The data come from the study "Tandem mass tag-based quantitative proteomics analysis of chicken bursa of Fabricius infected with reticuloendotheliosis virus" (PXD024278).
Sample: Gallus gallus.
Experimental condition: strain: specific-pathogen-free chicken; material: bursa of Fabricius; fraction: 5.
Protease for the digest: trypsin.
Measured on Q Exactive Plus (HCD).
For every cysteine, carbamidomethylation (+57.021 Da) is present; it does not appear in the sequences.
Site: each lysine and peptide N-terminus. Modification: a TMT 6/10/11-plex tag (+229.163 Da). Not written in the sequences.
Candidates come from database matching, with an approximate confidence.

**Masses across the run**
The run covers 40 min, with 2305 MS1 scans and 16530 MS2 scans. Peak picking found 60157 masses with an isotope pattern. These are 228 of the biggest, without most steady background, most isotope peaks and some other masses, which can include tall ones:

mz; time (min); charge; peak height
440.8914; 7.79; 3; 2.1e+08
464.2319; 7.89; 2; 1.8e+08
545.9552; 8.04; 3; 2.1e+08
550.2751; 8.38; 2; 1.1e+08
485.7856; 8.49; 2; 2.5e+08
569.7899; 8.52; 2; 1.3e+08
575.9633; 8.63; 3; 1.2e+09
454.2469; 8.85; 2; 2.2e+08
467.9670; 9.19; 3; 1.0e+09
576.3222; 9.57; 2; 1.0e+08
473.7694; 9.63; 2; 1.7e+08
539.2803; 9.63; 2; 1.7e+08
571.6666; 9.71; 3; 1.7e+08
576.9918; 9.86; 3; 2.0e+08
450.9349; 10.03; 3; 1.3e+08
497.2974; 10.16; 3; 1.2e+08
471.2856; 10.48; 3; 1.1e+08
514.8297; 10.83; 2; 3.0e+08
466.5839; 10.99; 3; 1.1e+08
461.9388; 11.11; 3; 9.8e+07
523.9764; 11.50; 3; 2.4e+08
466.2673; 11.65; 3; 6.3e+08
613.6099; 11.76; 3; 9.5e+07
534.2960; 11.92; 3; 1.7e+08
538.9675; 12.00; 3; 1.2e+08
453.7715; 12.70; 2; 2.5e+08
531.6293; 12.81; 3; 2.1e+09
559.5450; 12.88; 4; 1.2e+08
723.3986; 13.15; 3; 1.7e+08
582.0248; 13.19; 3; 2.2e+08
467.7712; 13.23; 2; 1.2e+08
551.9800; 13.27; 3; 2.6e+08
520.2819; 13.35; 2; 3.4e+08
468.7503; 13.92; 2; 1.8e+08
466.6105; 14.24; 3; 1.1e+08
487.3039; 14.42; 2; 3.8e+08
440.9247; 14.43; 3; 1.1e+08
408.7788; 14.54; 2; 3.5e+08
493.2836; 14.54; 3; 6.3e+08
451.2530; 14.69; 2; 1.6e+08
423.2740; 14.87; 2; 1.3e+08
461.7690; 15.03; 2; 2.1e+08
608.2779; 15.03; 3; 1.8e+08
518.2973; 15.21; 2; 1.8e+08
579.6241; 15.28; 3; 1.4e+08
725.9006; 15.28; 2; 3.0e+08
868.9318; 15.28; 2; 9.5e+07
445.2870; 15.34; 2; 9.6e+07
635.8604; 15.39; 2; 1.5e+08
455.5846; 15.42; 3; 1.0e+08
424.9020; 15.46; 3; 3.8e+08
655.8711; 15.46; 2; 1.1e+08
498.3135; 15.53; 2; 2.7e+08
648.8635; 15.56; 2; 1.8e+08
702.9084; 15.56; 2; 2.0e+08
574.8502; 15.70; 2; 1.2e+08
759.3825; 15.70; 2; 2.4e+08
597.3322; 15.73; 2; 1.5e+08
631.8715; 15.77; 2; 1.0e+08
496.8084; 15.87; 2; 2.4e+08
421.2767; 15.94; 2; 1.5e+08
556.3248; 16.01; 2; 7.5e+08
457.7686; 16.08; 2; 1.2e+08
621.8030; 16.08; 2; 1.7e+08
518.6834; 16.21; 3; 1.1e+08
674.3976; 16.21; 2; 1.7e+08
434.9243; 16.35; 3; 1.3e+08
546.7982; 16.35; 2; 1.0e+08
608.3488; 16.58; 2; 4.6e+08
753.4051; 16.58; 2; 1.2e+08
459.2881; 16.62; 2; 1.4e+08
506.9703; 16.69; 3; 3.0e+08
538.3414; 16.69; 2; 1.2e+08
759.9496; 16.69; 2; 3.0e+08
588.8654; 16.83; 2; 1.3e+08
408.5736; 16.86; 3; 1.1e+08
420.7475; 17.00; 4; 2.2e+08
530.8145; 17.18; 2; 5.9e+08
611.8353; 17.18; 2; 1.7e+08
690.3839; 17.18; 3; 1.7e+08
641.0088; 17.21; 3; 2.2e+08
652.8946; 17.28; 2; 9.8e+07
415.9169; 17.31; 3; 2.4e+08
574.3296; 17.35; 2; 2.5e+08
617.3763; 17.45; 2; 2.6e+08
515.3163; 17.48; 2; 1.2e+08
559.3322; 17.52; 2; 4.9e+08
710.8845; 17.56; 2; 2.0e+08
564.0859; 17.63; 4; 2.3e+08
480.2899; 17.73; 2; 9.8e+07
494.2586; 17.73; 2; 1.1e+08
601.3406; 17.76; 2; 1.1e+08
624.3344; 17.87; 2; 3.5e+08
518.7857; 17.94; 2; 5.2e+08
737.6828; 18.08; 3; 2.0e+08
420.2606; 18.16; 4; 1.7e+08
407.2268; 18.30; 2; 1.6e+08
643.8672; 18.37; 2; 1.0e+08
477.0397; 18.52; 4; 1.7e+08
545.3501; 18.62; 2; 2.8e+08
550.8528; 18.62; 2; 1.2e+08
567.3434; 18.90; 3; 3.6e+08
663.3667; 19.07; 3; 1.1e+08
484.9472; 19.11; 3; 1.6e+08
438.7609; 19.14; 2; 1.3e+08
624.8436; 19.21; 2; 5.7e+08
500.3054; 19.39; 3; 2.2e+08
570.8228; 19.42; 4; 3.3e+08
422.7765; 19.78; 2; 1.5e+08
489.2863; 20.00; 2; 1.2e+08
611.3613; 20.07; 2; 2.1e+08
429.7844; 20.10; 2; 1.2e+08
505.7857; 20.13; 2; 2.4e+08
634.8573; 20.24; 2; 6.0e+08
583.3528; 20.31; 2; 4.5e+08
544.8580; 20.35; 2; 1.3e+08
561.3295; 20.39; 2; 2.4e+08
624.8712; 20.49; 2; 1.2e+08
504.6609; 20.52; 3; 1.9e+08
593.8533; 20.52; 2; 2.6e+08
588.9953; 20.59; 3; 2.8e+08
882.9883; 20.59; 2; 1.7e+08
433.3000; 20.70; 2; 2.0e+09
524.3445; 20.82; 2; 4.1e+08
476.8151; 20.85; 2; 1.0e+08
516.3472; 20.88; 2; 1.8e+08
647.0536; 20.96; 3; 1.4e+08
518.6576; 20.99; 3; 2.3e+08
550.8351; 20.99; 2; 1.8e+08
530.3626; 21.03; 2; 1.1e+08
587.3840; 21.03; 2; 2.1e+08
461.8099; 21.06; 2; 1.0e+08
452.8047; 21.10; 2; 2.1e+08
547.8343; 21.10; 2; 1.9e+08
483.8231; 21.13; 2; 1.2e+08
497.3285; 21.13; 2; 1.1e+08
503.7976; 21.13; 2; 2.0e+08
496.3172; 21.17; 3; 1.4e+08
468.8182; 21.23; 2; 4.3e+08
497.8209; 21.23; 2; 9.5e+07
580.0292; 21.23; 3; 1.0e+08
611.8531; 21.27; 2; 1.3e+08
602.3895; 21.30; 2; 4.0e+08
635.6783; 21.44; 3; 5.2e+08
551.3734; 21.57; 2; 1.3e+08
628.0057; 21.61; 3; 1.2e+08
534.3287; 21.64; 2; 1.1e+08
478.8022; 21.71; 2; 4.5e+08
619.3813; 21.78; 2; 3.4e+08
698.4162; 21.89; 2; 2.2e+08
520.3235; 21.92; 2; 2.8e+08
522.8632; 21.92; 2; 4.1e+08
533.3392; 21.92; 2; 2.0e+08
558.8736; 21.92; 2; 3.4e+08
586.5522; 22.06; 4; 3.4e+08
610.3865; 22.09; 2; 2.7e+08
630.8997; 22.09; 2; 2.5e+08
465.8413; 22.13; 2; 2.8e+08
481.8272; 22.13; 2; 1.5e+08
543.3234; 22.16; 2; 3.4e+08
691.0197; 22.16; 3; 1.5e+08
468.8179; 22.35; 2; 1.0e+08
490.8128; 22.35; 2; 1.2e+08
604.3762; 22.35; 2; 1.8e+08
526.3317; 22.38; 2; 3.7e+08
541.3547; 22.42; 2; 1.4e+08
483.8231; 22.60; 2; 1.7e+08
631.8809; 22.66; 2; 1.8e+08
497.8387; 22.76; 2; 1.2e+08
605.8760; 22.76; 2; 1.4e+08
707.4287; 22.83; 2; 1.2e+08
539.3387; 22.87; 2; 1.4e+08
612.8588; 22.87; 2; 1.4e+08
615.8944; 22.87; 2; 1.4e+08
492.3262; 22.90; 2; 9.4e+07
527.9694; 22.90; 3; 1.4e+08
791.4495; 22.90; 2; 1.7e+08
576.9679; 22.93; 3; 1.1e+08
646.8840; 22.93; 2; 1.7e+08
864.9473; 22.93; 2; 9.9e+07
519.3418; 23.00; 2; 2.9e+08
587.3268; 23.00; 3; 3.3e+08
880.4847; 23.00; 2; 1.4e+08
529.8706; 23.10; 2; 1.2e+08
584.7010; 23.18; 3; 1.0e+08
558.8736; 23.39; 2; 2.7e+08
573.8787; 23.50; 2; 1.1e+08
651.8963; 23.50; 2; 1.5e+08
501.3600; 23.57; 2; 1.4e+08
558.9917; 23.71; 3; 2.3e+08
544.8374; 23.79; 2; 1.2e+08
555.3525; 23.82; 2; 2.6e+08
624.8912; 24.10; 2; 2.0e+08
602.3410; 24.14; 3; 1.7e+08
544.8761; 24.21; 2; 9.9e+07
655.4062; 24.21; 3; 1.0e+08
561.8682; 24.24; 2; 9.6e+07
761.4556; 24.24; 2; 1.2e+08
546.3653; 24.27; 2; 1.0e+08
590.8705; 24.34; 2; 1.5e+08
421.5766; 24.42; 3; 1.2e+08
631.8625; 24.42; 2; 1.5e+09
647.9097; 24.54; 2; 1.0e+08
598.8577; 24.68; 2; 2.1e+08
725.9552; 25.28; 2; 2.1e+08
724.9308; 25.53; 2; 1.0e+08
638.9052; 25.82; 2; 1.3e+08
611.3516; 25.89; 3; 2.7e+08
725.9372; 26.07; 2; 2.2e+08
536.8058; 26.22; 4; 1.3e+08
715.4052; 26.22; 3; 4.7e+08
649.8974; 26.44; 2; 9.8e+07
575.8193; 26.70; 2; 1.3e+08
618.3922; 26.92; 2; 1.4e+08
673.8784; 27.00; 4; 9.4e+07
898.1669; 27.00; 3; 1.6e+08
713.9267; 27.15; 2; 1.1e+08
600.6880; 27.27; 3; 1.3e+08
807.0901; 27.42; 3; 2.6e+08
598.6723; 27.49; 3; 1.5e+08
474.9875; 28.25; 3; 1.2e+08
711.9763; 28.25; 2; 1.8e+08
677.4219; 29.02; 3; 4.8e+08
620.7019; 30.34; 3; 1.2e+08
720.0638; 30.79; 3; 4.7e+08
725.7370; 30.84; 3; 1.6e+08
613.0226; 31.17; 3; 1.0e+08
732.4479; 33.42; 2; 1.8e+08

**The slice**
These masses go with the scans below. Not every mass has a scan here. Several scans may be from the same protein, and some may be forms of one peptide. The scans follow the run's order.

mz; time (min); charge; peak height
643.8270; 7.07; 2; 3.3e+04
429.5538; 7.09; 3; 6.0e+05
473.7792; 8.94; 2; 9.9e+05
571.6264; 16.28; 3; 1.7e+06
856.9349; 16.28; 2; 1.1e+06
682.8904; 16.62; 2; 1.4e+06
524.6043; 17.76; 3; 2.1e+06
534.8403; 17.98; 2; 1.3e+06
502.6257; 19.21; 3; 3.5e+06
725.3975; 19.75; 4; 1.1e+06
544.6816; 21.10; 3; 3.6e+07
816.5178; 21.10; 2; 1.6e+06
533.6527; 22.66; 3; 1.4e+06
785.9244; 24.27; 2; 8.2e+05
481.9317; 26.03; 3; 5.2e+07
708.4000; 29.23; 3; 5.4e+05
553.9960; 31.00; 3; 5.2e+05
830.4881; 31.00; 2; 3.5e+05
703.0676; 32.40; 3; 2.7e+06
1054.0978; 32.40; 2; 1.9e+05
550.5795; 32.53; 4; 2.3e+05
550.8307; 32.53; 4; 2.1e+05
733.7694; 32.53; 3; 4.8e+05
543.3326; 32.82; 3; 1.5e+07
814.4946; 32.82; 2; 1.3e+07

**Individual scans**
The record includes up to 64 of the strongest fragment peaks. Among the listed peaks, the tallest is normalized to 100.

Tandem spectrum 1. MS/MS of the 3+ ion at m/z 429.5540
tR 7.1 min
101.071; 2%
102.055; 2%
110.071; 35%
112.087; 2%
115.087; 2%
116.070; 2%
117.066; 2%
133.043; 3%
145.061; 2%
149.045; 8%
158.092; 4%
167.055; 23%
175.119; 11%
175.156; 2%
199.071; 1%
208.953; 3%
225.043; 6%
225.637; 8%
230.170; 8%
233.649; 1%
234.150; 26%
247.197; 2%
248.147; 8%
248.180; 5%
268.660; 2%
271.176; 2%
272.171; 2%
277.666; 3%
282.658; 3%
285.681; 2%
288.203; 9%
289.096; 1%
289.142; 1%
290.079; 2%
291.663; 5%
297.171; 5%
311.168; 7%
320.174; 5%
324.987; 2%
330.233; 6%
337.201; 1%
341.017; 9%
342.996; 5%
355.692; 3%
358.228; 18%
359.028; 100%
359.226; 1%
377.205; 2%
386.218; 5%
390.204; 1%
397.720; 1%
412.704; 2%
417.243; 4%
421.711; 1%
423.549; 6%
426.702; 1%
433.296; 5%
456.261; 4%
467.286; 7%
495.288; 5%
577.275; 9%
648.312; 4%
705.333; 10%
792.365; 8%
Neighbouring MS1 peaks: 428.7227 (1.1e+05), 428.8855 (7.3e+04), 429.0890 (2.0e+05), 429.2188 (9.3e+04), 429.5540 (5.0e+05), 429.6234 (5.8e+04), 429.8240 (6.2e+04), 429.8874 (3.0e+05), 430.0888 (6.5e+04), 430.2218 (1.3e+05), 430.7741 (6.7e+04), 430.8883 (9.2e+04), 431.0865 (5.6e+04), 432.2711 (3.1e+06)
Peptide call: QHSGACELR [0.99]
Fragment assignments: 101.071 -> Imm-Q, 102.055 -> Imm-E, 110.071 -> Imm-H, 112.087 -> Imm-R-17, 133.043 -> Imm-C(cam), 158.092 -> y1-17, 175.119 -> y1, 230.170 -> whole tag, 248.147 -> b2^2, 271.176 -> y2-17, 282.658 -> b3-18^2, 288.203 -> y2, 289.096 -> internal-GAC, 289.142 -> y4^2, 291.663 -> b3^2, 311.168 -> b4-18^2, 320.174 -> b4^2, 330.233 -> a1, 355.692 -> b5^2, 358.228 -> b1, 417.243 -> y3, 423.549 -> prec-18^3, 426.702 -> b6-18^2, 495.288 -> b2, 577.275 -> y4, 648.312 -> y5, 705.333 -> y6, 792.365 -> y7

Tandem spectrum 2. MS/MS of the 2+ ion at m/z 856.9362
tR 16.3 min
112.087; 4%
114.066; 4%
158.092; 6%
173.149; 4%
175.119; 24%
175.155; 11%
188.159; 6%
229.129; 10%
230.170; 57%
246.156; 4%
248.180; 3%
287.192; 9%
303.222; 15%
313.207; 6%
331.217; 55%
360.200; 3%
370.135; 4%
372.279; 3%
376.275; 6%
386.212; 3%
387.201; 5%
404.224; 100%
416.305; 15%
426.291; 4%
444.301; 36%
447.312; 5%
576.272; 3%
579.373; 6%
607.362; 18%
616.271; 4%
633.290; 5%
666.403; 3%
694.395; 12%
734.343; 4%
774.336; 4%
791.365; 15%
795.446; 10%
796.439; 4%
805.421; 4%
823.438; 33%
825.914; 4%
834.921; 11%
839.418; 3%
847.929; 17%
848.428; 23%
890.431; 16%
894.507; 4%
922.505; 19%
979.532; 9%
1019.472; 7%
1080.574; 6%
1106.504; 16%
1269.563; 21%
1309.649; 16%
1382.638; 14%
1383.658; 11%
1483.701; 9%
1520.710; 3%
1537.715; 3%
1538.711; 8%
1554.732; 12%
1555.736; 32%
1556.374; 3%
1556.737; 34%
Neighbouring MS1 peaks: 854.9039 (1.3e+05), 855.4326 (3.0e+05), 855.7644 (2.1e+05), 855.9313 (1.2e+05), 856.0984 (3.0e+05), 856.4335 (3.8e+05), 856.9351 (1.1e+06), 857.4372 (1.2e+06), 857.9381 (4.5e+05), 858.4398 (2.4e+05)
Peptide call: TIYSEVGTGGDGTAR [0.99]
Fragment assignments: 112.087 -> Imm-R-17, 158.092 -> y1-17, 175.119 -> y1, 229.129 -> y2-17, 230.170 -> whole tag, 246.156 -> y2, 303.222 -> a1, 331.217 -> b1, 386.212 -> y4-18, 387.201 -> y4-17, 404.224 -> y4, 416.305 -> a2, 426.291 -> b2-18, 444.301 -> b2, 576.272 -> y6, 579.373 -> a3, 607.362 -> b3, 616.271 -> y7-17, 633.290 -> y7, 666.403 -> a4, 694.395 -> b4, 734.343 -> y8, 774.336 -> y9-17, 791.365 -> y9, 795.446 -> a5, 805.421 -> b5-18, 823.438 -> b5, 847.929 -> prec-18^2, 848.428 -> prec-17^2, 890.431 -> y10, 894.507 -> a6, 922.505 -> b6, 979.532 -> b7, 1019.472 -> y11, 1080.574 -> b8, 1106.504 -> y12, 1269.563 -> y13, 1309.649 -> b11

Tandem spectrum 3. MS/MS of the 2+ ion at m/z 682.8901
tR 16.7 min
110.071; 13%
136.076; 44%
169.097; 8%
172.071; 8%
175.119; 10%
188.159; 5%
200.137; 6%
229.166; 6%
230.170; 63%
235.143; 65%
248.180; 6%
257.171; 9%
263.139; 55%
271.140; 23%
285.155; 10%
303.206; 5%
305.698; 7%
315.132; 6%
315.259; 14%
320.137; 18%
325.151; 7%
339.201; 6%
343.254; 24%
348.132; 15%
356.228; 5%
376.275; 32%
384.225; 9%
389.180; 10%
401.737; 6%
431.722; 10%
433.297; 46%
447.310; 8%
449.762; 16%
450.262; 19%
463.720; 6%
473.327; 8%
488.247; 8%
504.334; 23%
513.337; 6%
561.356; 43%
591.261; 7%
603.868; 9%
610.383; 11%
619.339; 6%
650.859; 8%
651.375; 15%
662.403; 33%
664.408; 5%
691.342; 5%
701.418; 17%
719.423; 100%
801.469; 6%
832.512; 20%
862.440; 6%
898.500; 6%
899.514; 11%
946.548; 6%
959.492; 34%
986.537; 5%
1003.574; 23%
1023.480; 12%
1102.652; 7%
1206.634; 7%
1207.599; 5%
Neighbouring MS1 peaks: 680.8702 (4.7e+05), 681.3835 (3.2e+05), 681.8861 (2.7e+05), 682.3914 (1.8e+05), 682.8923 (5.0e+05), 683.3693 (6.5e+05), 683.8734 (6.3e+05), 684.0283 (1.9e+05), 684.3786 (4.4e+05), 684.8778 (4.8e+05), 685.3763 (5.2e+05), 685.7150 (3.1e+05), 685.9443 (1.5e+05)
Peptide call: unassigned

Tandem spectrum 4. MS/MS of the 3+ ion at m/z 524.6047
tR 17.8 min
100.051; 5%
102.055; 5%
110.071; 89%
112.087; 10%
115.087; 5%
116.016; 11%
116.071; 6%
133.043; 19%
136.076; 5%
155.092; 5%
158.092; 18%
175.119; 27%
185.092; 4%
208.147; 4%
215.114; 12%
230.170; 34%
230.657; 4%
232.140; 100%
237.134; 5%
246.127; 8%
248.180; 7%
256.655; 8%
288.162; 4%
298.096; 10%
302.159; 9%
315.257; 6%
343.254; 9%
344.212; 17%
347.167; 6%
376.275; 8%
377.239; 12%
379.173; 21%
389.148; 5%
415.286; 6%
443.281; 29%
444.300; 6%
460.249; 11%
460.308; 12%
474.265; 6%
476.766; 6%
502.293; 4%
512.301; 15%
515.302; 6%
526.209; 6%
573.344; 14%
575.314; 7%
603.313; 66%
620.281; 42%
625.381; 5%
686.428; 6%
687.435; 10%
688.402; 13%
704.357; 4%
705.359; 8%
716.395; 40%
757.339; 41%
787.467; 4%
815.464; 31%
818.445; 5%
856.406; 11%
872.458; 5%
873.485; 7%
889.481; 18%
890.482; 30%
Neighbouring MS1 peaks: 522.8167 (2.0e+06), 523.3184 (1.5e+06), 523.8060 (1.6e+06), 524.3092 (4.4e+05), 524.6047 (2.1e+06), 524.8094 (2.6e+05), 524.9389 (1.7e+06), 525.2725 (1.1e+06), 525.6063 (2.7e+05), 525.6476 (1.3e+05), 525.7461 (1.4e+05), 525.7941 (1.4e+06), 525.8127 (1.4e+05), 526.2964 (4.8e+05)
Peptide call: NVCIVHCLDGR [0.99]
Fragment assignments: 110.071 -> Imm-H, 112.087 -> Imm-R-17, 133.043 -> Imm-C(cam), 158.092 -> y1-17, 175.119 -> y1, 215.114 -> y2-17, 230.170 -> whole tag, 232.140 -> y2, 237.134 -> internal-VH, 298.096 -> internal-HC, 344.212 -> b1, 347.167 -> y3, 379.173 -> y6^2, 389.148 -> internal-CLD, 415.286 -> a2, 443.281 -> b2, 460.249 -> y4, 476.766 -> b6^2, 526.209 -> internal-HCLD, 575.314 -> a3, 603.313 -> b3, 620.281 -> y5, 688.402 -> a4, 716.395 -> b4, 757.339 -> y6, 787.467 -> a5, 815.464 -> b5, 856.406 -> y7
Probably mixed in: LTELEGR (2+), giving 444.300 -> b2, 474.265 -> y4, 573.344 -> b3, 686.428 -> b4, 704.357 -> y6

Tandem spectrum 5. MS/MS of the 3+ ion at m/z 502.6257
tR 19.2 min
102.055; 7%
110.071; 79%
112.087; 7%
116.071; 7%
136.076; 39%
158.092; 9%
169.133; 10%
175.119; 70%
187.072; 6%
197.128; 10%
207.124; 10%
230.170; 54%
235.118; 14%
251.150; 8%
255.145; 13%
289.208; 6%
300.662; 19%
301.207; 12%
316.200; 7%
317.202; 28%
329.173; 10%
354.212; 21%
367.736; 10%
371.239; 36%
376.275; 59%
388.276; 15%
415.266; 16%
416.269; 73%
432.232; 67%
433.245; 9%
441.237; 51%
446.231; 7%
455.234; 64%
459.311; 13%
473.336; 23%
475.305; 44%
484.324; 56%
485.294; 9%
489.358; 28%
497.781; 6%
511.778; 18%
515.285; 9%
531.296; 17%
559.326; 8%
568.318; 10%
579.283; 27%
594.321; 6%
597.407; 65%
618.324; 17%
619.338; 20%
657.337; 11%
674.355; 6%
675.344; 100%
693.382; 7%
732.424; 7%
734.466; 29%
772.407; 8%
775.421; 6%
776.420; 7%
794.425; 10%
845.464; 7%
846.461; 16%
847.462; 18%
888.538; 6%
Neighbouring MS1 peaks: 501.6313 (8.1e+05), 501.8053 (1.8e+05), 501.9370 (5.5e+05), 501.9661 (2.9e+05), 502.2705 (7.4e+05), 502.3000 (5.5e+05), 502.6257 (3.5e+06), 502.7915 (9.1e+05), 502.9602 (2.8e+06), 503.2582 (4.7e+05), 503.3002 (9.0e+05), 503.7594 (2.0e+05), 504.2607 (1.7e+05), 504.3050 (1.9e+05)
Peptide call: SDVSGPHLLPVR [0.99]
Fragment assignments: 110.071 -> Imm-H, 112.087 -> Imm-R-17, 158.092 -> y1-17, 169.133 -> internal-PV-28, 175.119 -> y1, 197.128 -> internal-PV, 207.124 -> internal-PH-28, 230.170 -> whole tag, 235.118 -> internal-PH, 251.150 -> internal-HL, 289.208 -> a1, 317.202 -> b1, 354.212 -> y3-17, 367.736 -> y6^2, 371.239 -> y3, 432.232 -> b2, 446.231 -> b7-18^2, 455.234 -> b7^2, 484.324 -> y4, 511.778 -> b8^2, 531.296 -> b3, 568.318 -> b9^2, 597.407 -> y5, 618.324 -> b4, 657.337 -> b5-18, 675.344 -> b5, 734.466 -> y6, 772.407 -> b6, 888.538 -> y8

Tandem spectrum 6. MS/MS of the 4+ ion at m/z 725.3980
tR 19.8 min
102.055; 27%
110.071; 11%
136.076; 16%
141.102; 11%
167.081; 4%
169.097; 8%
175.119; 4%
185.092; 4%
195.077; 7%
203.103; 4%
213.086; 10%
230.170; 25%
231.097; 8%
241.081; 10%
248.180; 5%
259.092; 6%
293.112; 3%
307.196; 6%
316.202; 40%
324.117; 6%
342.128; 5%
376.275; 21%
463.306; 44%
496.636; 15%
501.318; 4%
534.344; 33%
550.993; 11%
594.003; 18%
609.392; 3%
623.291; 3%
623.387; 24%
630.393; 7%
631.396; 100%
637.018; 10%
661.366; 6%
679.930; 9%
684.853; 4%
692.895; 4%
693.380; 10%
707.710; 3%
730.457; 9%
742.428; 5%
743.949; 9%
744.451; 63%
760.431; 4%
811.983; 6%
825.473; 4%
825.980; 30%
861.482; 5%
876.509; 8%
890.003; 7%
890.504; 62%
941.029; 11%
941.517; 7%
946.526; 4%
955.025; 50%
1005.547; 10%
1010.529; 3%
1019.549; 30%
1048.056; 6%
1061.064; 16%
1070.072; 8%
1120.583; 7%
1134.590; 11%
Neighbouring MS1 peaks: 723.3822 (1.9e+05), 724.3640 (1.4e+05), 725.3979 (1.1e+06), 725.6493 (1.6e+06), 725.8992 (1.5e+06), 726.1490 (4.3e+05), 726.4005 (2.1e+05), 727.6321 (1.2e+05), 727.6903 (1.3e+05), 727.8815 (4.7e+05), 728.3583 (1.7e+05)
Peptide call: KRPYIEIEYEEETEPASK [0.99]
Fragment assignments: 102.055 -> Imm-E, 136.076 -> Imm-Y, 141.102 -> internal-PA-28, 169.097 -> internal-PA, 203.103 -> internal-ET-28, 213.086 -> internal-ET-18, 230.170 -> whole tag, 231.097 -> internal-ET, 241.081 -> internal-EE-18, 259.092 -> internal-EE, 293.112 -> internal-EY, 307.196 -> y4-18^2, 316.202 -> y4^2, 376.275 -> y1, 463.306 -> y2, 496.636 -> b8^3, 534.344 -> y3, 550.993 -> b9^3, 594.003 -> b10^3, 623.387 -> b6^2, 631.396 -> y4, 637.018 -> b11^3, 679.930 -> b7^2, 742.428 -> y5-18, 744.451 -> b8^2, 760.431 -> y5, 825.980 -> b9^2, 861.482 -> y6, 890.504 -> b10^2, 955.025 -> b11^2, 1019.549 -> b12^2, 1061.064 -> b13-18^2, 1070.072 -> b13^2, 1134.590 -> b14^2

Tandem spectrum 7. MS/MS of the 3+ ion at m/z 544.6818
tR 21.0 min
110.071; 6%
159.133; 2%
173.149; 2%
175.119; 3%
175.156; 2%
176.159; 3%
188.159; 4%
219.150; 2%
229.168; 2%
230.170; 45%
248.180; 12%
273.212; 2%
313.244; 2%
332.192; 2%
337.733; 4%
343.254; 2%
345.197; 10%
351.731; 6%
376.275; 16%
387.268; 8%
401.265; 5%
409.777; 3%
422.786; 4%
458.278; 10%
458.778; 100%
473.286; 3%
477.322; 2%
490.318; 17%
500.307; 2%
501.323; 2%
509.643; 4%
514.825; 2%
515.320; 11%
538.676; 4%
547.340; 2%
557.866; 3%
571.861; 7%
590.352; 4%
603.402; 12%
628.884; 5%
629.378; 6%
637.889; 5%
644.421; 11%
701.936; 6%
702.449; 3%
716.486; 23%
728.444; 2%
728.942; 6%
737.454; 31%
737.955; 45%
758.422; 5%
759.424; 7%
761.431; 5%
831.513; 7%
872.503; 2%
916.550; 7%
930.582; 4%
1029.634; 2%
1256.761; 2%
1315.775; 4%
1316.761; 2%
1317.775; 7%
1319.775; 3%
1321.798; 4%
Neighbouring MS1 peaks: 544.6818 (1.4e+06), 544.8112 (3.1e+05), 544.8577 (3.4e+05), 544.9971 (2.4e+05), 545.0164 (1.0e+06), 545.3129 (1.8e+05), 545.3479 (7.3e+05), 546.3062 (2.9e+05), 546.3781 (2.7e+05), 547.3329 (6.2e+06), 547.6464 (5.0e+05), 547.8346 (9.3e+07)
Peptide call: DKVDILNK [0.99]
Fragment assignments: 230.170 -> whole tag, 345.197 -> b1, 351.731 -> b2^2, 376.275 -> y1, 401.265 -> b3^2, 458.778 -> b4^2, 490.318 -> y2, 515.320 -> b5^2, 538.676 -> prec-18^3, 571.861 -> b6^2, 603.402 -> y3, 628.884 -> b7^2, 644.421 -> y7^2, 702.449 -> b2, 716.486 -> y4, 831.513 -> y5, 916.550 -> b4, 930.582 -> y6, 1029.634 -> b5, 1256.761 -> b7

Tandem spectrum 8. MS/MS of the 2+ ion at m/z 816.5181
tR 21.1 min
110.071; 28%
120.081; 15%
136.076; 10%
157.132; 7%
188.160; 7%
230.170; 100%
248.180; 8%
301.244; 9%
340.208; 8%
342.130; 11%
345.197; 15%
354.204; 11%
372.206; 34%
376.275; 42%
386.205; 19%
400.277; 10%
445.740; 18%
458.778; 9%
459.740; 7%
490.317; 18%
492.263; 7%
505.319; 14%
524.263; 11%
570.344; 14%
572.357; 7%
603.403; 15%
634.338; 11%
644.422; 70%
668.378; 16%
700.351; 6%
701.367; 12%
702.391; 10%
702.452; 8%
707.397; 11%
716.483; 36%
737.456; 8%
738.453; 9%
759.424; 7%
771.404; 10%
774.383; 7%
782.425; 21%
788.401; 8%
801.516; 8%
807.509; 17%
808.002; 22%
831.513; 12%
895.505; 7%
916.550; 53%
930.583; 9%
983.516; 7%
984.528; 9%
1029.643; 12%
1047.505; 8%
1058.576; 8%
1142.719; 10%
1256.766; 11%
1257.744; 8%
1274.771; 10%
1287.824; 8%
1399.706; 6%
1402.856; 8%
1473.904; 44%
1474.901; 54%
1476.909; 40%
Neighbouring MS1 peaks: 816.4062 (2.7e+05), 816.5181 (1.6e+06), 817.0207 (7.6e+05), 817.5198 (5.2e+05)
Same neutral mass as scan 7, in a different charge state and at about the same time. Shared peaks include that scan's b7, y1, y2, y3, y4, y5, y6 and y7^2.
Peptide call: DKVDILNK [0.99]
Fragment assignments: 230.170 -> whole tag, 345.197 -> b1, 376.275 -> y1, 458.778 -> b4^2, 490.317 -> y2, 572.357 -> internal-KVD, 603.403 -> y3, 644.422 -> y7^2, 702.452 -> b2, 716.483 -> y4, 801.516 -> b3, 807.509 -> prec-18^2, 808.002 -> prec-17^2, 831.513 -> y5, 916.550 -> b4, 930.583 -> y6, 1029.643 -> b5, 1142.719 -> b6, 1256.766 -> b7

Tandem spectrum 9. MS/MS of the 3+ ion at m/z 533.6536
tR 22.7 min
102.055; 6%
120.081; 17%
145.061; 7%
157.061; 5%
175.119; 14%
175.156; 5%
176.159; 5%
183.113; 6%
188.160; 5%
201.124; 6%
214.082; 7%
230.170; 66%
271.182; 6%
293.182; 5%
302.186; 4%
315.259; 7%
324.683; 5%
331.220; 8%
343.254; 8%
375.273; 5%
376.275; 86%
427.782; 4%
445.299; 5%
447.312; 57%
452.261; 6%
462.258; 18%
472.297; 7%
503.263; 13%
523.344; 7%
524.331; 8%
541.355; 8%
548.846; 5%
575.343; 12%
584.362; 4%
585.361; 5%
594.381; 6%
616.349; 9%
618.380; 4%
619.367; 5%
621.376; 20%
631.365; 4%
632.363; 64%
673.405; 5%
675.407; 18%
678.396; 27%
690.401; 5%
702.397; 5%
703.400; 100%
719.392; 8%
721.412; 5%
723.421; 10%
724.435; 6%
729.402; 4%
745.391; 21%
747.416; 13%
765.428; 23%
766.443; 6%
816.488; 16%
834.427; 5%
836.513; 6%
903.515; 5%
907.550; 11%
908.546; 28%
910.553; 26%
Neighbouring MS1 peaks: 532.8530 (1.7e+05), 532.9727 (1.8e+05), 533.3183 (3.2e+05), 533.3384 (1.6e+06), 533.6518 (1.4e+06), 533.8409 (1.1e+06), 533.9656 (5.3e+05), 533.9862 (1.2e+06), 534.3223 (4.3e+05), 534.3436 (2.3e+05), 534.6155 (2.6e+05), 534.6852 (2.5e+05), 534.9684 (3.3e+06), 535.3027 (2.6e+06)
Peptide call: SADLEITVPIRR [0.90]
Fragment assignments: 102.055 -> Imm-E, 175.119 -> y1, 230.170 -> whole tag, 271.182 -> y4^2, 331.220 -> y2, 427.782 -> y7^2, 503.263 -> b3, 523.344 -> y4-18, 524.331 -> y4-17, 541.355 -> y4, 548.846 -> y9^2, 616.349 -> b4, 745.391 -> b5

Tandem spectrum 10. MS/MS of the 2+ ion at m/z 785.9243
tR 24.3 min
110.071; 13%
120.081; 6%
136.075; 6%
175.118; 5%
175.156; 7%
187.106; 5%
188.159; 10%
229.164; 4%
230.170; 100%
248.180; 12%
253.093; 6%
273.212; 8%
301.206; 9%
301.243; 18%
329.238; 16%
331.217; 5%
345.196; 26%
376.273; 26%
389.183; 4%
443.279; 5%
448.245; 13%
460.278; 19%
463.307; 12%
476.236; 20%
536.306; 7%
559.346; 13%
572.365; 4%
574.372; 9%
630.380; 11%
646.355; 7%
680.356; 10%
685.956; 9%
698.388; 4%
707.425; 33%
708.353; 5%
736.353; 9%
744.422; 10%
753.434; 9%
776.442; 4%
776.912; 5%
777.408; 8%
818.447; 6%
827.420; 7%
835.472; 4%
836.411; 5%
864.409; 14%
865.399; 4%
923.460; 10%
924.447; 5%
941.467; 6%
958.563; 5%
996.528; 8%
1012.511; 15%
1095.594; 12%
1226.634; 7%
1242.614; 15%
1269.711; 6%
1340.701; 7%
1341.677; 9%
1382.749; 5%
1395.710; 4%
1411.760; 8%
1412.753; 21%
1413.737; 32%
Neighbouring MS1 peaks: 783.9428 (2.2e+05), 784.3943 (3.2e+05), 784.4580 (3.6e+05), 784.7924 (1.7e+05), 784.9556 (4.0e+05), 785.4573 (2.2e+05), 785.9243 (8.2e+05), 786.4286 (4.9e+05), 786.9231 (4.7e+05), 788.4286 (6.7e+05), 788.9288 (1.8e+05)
Peptide call: VMVANFGSCK [0.99]
Fragment assignments: 120.081 -> Imm-F, 230.170 -> whole tag, 301.243 -> a1, 329.238 -> b1, 376.273 -> y1, 460.278 -> b2, 536.306 -> y2, 559.346 -> b3, 630.380 -> b4, 680.356 -> y4, 744.422 -> b5, 776.912 -> prec-18^2, 777.408 -> prec-17^2, 827.420 -> y5, 923.460 -> y6-18, 924.447 -> y6-17, 941.467 -> y6, 1012.511 -> y7, 1242.614 -> y9

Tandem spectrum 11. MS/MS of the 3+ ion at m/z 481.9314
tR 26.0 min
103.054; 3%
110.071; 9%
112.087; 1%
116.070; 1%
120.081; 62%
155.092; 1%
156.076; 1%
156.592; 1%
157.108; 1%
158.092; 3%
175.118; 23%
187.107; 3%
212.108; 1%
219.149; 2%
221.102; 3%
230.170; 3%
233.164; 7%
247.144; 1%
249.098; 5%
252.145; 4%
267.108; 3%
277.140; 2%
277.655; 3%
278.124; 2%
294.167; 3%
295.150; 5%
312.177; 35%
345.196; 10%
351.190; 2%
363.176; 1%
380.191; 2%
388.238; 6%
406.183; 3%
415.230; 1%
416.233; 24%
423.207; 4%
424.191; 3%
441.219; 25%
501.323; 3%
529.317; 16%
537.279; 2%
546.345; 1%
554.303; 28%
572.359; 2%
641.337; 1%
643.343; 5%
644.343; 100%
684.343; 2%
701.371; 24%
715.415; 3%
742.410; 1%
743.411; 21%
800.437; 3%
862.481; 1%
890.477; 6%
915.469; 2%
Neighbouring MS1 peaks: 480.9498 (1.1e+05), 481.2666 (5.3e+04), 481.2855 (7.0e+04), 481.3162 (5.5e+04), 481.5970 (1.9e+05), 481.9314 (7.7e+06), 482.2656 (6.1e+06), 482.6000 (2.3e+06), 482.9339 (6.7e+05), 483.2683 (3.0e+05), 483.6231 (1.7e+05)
Peptide call: DALDVFIEHR [0.99]
Fragment assignments: 110.071 -> Imm-H, 112.087 -> Imm-R-17, 120.081 -> Imm-F, 156.592 -> y2^2, 157.108 -> y1-18, 158.092 -> y1-17, 175.118 -> y1, 212.108 -> y3-18^2, 219.149 -> internal-VF-28, 230.170 -> whole tag, 247.144 -> internal-VF, 249.098 -> internal-EH-18, 267.108 -> internal-EH, 277.655 -> y4^2, 294.167 -> y2-18, 295.150 -> y2-17, 312.177 -> y2, 345.196 -> b1, 351.190 -> y5^2, 380.191 -> internal-IEH, 388.238 -> a2, 416.233 -> b2, 423.207 -> y3-18, 424.191 -> y3-17, 441.219 -> y3, 501.323 -> a3, 529.317 -> b3, 537.279 -> y4-17, 554.303 -> y4, 644.343 -> b4, 684.343 -> y5-17, 701.371 -> y5, 715.415 -> a5, 743.411 -> b5, 800.437 -> y6, 862.481 -> a6, 890.477 -> b6, 915.469 -> y7

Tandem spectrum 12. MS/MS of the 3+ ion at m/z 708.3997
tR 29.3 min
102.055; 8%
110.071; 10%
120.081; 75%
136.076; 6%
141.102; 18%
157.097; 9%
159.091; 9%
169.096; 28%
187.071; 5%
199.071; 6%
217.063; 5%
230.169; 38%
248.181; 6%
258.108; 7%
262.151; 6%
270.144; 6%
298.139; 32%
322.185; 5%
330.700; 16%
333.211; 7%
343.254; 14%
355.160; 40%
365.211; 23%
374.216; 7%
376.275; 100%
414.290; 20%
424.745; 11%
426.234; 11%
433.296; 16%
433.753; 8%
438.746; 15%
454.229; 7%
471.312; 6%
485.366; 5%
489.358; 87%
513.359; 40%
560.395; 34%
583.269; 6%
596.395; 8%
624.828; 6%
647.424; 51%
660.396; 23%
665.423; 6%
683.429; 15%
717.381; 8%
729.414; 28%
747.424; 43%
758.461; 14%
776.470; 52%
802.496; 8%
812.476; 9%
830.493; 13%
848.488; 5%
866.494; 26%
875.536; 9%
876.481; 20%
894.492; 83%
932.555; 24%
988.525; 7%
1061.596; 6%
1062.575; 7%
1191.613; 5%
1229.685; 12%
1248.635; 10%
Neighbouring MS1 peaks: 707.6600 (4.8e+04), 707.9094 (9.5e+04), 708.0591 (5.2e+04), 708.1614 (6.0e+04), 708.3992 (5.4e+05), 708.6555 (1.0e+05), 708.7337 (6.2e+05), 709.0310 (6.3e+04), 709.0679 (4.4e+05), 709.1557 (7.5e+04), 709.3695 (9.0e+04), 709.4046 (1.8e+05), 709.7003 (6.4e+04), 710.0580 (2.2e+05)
Peptide call: IAVM[+15.9949]SFPAEGVESAIK [0.99]
Fragment assignments: 102.055 -> Imm-E, 120.081 -> Imm-F, 141.102 -> internal-PA-28, 157.097 -> internal-GV, 169.096 -> internal-PA, 187.071 -> internal-EG, 230.169 -> whole tag, 258.108 -> internal-AEG, 298.139 -> internal-PAE, 343.254 -> b1, 355.160 -> internal-PAEG, 376.275 -> y1, 414.290 -> b2, 454.229 -> internal-PAEGV, 485.366 -> a3, 489.358 -> y2, 513.359 -> b3, 560.395 -> y3, 583.269 -> internal-PAEGVE, 596.395 -> b4-64, 647.424 -> y4, 660.396 -> b4, 683.429 -> b5-64, 729.414 -> b5-18, 747.424 -> b5, 758.461 -> y5-18, 776.470 -> y5, 830.493 -> b6-64, 866.494 -> a6, 875.536 -> y6, 876.481 -> b6-18, 894.492 -> b6, 932.555 -> y7, 1061.596 -> y8, 1062.575 -> b8, 1191.613 -> b9, 1229.685 -> y10, 1248.635 -> b10

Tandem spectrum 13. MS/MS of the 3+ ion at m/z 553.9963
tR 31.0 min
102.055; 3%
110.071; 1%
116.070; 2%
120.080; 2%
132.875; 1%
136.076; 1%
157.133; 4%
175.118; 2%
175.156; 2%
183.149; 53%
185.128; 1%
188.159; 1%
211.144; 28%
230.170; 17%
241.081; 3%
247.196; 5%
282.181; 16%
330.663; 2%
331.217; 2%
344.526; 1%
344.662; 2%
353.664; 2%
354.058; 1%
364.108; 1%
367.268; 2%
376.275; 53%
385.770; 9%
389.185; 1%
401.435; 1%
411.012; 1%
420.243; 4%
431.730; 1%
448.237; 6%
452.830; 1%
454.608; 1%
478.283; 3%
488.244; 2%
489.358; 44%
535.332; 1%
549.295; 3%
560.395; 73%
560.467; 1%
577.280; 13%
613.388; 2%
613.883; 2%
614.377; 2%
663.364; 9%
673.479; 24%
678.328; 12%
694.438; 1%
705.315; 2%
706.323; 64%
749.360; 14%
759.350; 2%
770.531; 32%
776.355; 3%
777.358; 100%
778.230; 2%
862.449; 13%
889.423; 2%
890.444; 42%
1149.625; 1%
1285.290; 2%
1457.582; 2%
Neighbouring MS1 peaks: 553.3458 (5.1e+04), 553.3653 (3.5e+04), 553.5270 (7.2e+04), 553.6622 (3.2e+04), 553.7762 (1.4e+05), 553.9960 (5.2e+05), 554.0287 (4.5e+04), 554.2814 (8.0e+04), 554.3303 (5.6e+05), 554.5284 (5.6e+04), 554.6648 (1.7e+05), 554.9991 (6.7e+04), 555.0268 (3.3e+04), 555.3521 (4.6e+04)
Peptide call: W[+31.9898]EEAIPLALK [0.90]
Fragment assignments: 102.055 -> Imm-E, 157.133 -> internal-AI-28, 183.149 -> internal-IP-28, 185.128 -> internal-AI, 211.144 -> internal-IP, 230.170 -> whole tag, 282.181 -> internal-AIP, 376.275 -> y1, 385.770 -> y5^2, 420.243 -> a1, 448.237 -> b1, 489.358 -> y2, 560.395 -> y3, 577.280 -> b2, 673.479 -> y4, 678.328 -> a3, 706.323 -> b3, 749.360 -> a4, 759.350 -> b4-18, 770.531 -> y5, 777.358 -> b4, 862.449 -> a5, 890.444 -> b5

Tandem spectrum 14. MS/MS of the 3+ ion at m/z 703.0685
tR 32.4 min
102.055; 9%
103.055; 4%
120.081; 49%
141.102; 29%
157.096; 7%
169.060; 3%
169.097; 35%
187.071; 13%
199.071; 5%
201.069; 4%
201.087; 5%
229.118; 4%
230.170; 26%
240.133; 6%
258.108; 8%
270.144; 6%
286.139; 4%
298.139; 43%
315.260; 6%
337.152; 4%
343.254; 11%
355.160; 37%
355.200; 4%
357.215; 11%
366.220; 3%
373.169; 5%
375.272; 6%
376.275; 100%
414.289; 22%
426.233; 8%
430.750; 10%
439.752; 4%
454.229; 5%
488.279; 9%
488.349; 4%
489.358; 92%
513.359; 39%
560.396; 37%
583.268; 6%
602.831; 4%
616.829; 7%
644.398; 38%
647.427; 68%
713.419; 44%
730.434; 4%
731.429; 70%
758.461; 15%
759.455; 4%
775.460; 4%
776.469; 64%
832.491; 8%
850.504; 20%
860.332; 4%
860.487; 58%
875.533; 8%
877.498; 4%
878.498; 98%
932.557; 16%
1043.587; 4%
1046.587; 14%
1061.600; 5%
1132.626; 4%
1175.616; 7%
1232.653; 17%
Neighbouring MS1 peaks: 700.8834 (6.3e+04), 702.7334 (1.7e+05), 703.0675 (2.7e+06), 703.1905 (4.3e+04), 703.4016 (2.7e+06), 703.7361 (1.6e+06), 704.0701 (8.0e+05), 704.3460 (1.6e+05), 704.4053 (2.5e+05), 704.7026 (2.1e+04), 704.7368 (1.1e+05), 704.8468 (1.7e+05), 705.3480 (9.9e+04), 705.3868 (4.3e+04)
Against scan 12, the neutral mass is about 15.99 Da lighter. Shared peaks include scan 12's y1, y2, y3, y4, y5, y6, y7 and y8. Shifted by that mass: that scan's b4 to 644.398, b5 to 731.429, b6 to 878.498, b8 to 1046.587, b10 to 1232.653.
Peptide call: IAVMSFPAEGVESAIK [0.99]
Fragment assignments: 102.055 -> Imm-E, 120.081 -> Imm-F, 141.102 -> internal-PA-28, 157.096 -> internal-GV, 169.060 -> internal-EG-18, 169.097 -> internal-PA, 187.071 -> internal-EG, 201.087 -> internal-AE, 229.118 -> internal-VE, 230.170 -> whole tag, 258.108 -> internal-AEG, 286.139 -> internal-EGV, 298.139 -> internal-PAE, 315.260 -> a1, 343.254 -> b1, 355.160 -> internal-PAEG, 373.169 -> internal-GVES, 376.275 -> y1, 414.289 -> b2, 454.229 -> internal-PAEGV, 489.358 -> y2, 513.359 -> b3, 560.396 -> y3, 583.268 -> internal-PAEGVE, 644.398 -> b4, 647.427 -> y4, 713.419 -> b5-18, 731.429 -> b5, 758.461 -> y5-18, 776.469 -> y5, 850.504 -> a6, 860.487 -> b6-18, 875.533 -> y6, 878.498 -> b6, 932.557 -> y7, 1043.587 -> y8-18, 1046.587 -> b8, 1061.600 -> y8, 1232.653 -> b10

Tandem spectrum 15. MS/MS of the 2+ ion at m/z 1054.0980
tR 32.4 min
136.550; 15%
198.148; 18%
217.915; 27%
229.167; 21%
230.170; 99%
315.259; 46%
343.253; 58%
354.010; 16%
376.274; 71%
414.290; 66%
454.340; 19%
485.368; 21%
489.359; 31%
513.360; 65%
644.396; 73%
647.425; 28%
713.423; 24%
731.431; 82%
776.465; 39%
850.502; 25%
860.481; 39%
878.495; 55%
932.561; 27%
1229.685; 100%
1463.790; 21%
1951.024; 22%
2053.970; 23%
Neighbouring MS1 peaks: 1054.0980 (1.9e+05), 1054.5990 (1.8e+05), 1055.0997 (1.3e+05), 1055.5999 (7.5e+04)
The same neutral mass as scan 14, in a different charge state and at about the same time. Shared peaks include that scan's b4, b5, b6, y1, y2, y4, y5 and y7.
Peptide call: IAVMSFPAEGVESAIK [0.99]
Fragment assignments: 230.170 -> whole tag, 315.259 -> a1, 343.253 -> b1, 376.274 -> y1, 414.290 -> b2, 485.368 -> a3, 489.359 -> y2, 513.360 -> b3, 644.396 -> b4, 647.425 -> y4, 713.423 -> b5-18, 731.431 -> b5, 776.465 -> y5, 850.502 -> a6, 860.481 -> b6-18, 878.495 -> b6, 932.561 -> y7, 1229.685 -> y10, 1463.790 -> y12

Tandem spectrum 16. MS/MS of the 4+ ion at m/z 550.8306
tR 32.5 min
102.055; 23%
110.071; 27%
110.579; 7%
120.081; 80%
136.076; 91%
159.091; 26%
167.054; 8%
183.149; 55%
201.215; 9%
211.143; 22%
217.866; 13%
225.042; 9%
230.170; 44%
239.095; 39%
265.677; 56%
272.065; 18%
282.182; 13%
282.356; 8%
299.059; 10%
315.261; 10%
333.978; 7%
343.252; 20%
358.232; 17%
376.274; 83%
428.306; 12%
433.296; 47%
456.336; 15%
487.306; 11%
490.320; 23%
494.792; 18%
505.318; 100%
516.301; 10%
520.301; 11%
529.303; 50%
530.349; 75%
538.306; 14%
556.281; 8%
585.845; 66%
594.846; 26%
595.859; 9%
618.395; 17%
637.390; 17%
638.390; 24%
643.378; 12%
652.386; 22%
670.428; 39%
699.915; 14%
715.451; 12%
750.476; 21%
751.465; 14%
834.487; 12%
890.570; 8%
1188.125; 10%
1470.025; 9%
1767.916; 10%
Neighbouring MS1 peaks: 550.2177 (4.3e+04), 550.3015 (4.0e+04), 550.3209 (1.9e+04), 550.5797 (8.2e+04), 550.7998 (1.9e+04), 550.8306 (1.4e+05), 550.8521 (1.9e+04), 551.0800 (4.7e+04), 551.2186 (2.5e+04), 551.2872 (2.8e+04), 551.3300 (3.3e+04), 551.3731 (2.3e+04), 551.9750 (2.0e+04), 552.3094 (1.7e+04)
Peptide call: LFIFHTSLPIAEAPGK selected as M+1 [0.98]
Fragment assignments: 102.055 -> Imm-E, 110.071 -> Imm-H, 120.081 -> Imm-F, 183.149 -> internal-LP-28, 211.143 -> internal-LP, 230.170 -> whole tag, 265.677 -> y3^2, 282.182 -> internal-PIA, 315.261 -> a1, 343.252 -> b1, 376.274 -> y1, 433.296 -> y2, 490.320 -> b2, 494.792 -> b6^2, 529.303 -> b7-18^2, 530.349 -> y3, 538.306 -> b7^2, 585.845 -> b8-18^2, 594.846 -> b8^2, 643.378 -> b9^2, 699.915 -> b10^2, 750.476 -> b4

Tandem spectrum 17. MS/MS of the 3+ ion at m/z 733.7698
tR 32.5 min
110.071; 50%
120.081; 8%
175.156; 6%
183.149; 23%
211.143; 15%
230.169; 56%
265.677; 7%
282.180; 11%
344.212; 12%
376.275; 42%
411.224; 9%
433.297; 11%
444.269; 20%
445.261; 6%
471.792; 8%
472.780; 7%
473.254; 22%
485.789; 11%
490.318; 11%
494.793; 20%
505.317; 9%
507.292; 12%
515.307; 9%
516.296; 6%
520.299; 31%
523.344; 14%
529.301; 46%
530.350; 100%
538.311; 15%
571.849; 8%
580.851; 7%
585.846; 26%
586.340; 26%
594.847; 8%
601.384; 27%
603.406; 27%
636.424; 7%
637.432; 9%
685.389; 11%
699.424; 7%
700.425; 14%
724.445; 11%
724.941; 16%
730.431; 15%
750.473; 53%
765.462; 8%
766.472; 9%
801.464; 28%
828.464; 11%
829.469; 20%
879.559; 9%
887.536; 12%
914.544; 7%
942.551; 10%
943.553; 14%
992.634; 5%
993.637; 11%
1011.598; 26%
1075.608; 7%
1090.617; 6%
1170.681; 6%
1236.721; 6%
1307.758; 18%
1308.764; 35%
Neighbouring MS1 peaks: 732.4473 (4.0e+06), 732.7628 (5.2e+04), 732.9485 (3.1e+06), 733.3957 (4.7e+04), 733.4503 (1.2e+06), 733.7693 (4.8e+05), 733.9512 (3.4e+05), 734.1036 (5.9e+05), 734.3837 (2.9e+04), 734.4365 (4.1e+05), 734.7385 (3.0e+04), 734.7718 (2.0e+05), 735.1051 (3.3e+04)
Peptide call: LFIFHTSLPIAEAPGK [0.99]
Fragment assignments: 110.071 -> Imm-H, 120.081 -> Imm-F, 183.149 -> internal-LP-28, 211.143 -> internal-LP, 230.169 -> whole tag, 265.677 -> y3^2, 282.180 -> internal-PIA, 376.275 -> y1, 411.224 -> internal-PIAE, 433.297 -> y2, 444.269 -> b5^2, 485.789 -> b6-18^2, 490.318 -> b2, 494.793 -> b6^2, 529.301 -> b7-18^2, 530.350 -> y3, 538.311 -> b7^2, 585.846 -> b8-18^2, 594.847 -> b8^2, 601.384 -> y4, 603.406 -> b3, 730.431 -> y5, 750.473 -> b4, 801.464 -> y6, 887.536 -> b5, 914.544 -> y7, 1011.598 -> y8, 1075.608 -> b7, 1170.681 -> b8-18
Probably mixed in: NELLEIFK (2+), giving 473.254 -> b2, 523.344 -> y2, 586.340 -> b3, 636.424 -> y3, 699.424 -> b4, 828.464 -> b5

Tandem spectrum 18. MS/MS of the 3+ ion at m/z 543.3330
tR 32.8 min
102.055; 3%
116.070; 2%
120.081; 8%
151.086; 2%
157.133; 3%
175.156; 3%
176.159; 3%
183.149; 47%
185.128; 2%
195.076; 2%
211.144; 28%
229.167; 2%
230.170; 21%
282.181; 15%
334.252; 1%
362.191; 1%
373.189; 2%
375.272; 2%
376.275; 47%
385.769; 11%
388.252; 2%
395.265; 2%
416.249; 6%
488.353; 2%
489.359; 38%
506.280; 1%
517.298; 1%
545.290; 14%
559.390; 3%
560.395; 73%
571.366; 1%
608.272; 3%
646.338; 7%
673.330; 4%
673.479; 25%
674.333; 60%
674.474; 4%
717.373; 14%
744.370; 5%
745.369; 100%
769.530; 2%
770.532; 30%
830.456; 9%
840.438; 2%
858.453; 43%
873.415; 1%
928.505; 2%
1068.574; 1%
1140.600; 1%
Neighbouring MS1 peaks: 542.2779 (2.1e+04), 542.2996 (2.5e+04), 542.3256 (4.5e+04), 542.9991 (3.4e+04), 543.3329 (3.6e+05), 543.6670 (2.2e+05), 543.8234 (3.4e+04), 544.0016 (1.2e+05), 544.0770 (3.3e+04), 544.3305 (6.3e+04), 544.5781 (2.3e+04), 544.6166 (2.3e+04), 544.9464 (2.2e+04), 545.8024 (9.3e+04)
Against scan 13, this peptide measures about 31.99 Da lighter. Recurring here: scan 13's y1, y2, y3, y4, y5 and y5^2. Shifted by that mass: that scan's b1 to 416.249, b2 to 545.290, b3 to 674.333, b4 to 745.369, b5 to 858.453.
Peptide call: WEEAIPLALK [0.99]
Fragment assignments: 102.055 -> Imm-E, 157.133 -> internal-AI-28, 183.149 -> internal-IP-28, 185.128 -> internal-AI, 211.144 -> internal-IP, 230.170 -> whole tag, 282.181 -> internal-AIP, 376.275 -> y1, 385.769 -> y5^2, 388.252 -> a1, 395.265 -> internal-AIPL, 416.249 -> b1, 489.359 -> y2, 517.298 -> a2, 545.290 -> b2, 560.395 -> y3, 646.338 -> a3, 673.479 -> y4, 674.333 -> b3, 717.373 -> a4, 745.369 -> b4, 770.532 -> y5, 830.456 -> a5, 840.438 -> b5-18, 858.453 -> b5

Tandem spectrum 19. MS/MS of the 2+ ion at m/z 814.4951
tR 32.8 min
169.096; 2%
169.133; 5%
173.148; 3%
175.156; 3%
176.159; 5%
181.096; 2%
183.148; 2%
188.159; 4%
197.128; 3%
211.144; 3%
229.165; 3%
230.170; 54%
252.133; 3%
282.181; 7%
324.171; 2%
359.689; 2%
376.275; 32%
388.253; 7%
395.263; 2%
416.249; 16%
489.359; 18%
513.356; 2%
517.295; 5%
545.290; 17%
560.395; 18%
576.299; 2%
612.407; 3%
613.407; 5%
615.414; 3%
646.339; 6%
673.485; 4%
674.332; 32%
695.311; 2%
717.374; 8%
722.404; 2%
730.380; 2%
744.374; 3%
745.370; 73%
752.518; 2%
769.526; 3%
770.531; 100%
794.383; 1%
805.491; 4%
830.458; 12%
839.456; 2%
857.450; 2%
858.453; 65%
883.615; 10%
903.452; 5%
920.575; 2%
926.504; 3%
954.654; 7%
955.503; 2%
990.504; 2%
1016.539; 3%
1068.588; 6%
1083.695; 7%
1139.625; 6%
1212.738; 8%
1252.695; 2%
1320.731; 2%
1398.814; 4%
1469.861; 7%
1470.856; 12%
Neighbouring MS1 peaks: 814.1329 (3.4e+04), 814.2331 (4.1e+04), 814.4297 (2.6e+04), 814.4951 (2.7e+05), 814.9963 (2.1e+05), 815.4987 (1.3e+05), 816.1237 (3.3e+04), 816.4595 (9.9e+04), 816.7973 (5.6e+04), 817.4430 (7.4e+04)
The same neutral mass as scan 18, at another charge and at about the same time. The peaks in common include scan 18's b3, b4, b5, y1, y2, y3, y4 and y5.
Peptide call: WEEAIPLALK [0.99]
Fragment assignments: 183.148 -> internal-IP-28, 211.144 -> internal-IP, 230.170 -> whole tag, 282.181 -> internal-AIP, 376.275 -> y1, 388.253 -> a1, 395.263 -> internal-AIPL, 416.249 -> b1, 489.359 -> y2, 517.295 -> a2, 545.290 -> b2, 560.395 -> y3, 646.339 -> a3, 673.485 -> y4, 674.332 -> b3, 717.374 -> a4, 745.370 -> b4, 770.531 -> y5, 805.491 -> prec-18^2, 830.458 -> a5, 858.453 -> b5, 883.615 -> y6, 954.654 -> y7, 955.503 -> b6, 1068.588 -> b7, 1083.695 -> y8, 1139.625 -> b8, 1212.738 -> y9

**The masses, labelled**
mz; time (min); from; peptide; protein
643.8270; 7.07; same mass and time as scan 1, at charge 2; QHSGACELR; LLGL2
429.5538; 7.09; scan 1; QHSGACELR; LLGL2
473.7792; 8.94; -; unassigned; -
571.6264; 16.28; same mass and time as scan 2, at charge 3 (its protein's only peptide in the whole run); TIYSEVGTGGDGTAR; SLAMF8 (rests on one peptide)
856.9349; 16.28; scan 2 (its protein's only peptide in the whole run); TIYSEVGTGGDGTAR; SLAMF8 (rests on one peptide)
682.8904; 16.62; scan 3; unassigned; -
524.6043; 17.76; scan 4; NVCIVHCLDGR; GAK
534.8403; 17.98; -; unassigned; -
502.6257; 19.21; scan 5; SDVSGPHLLPVR; NADK2
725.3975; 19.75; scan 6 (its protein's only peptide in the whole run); KRPYIEIEYEEETEPASK; MAK16 (rests on one peptide)
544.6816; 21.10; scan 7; DKVDILNK; Leukotriene A(4) hydrolase (Q5ZJJ6)
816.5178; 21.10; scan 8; DKVDILNK; Leukotriene A(4) hydrolase (Q5ZJJ6)
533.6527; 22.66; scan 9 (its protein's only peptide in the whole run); SADLEITVPIRR; PIK3AP1 (rests on one peptide)
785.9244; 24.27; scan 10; VMVANFGSCK; LLGL2
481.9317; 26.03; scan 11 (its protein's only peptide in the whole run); DALDVFIEHR; MCM N-terminal domain-containing protein (A0A8V0X5A6) (rests on one peptide)
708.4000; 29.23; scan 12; IAVM[+15.9949]SFPAEGVESAIK; GAK
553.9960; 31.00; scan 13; W[+31.9898]EEAIPLALK; Leukotriene A(4) hydrolase (Q5ZJJ6)
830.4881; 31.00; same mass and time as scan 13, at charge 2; W[+31.9898]EEAIPLALK; Leukotriene A(4) hydrolase (Q5ZJJ6)
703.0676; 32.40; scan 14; IAVMSFPAEGVESAIK; GAK
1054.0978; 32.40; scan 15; IAVMSFPAEGVESAIK; GAK
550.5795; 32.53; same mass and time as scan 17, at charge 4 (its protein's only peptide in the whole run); LFIFHTSLPIAEAPGK; SEC24C (rests on one peptide)
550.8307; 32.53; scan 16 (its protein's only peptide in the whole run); LFIFHTSLPIAEAPGK selected as M+1; SEC24C (rests on one peptide)
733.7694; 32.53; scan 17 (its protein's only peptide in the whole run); LFIFHTSLPIAEAPGK; SEC24C (rests on one peptide)
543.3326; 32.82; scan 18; WEEAIPLALK; Leukotriene A(4) hydrolase (Q5ZJJ6)
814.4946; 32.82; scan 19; WEEAIPLALK; Leukotriene A(4) hydrolase (Q5ZJJ6)

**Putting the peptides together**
- Scans 1 and 10: 2 peptides of LLGL scribble cell polarity complex component 2 (LLGL2, A0A8V1AMK2). These scans cover residues 104-112 and 859-868 of its 1051 residues.
- Scans 4, 12, 14 and 15: 2 peptides of Cyclin-G-associated kinase (GAK, A0A8V0YRN4). These scans cover residues 448-463 and 533-543 of its 1343 residues.
- Scans 7, 8, 13, 18 and 19: 2 peptides of Leukotriene A(4) hydrolase (RCJMB04_17k12, Q5ZJJ6). These scans cover residues 435-442 and 548-557 of its 612 residues.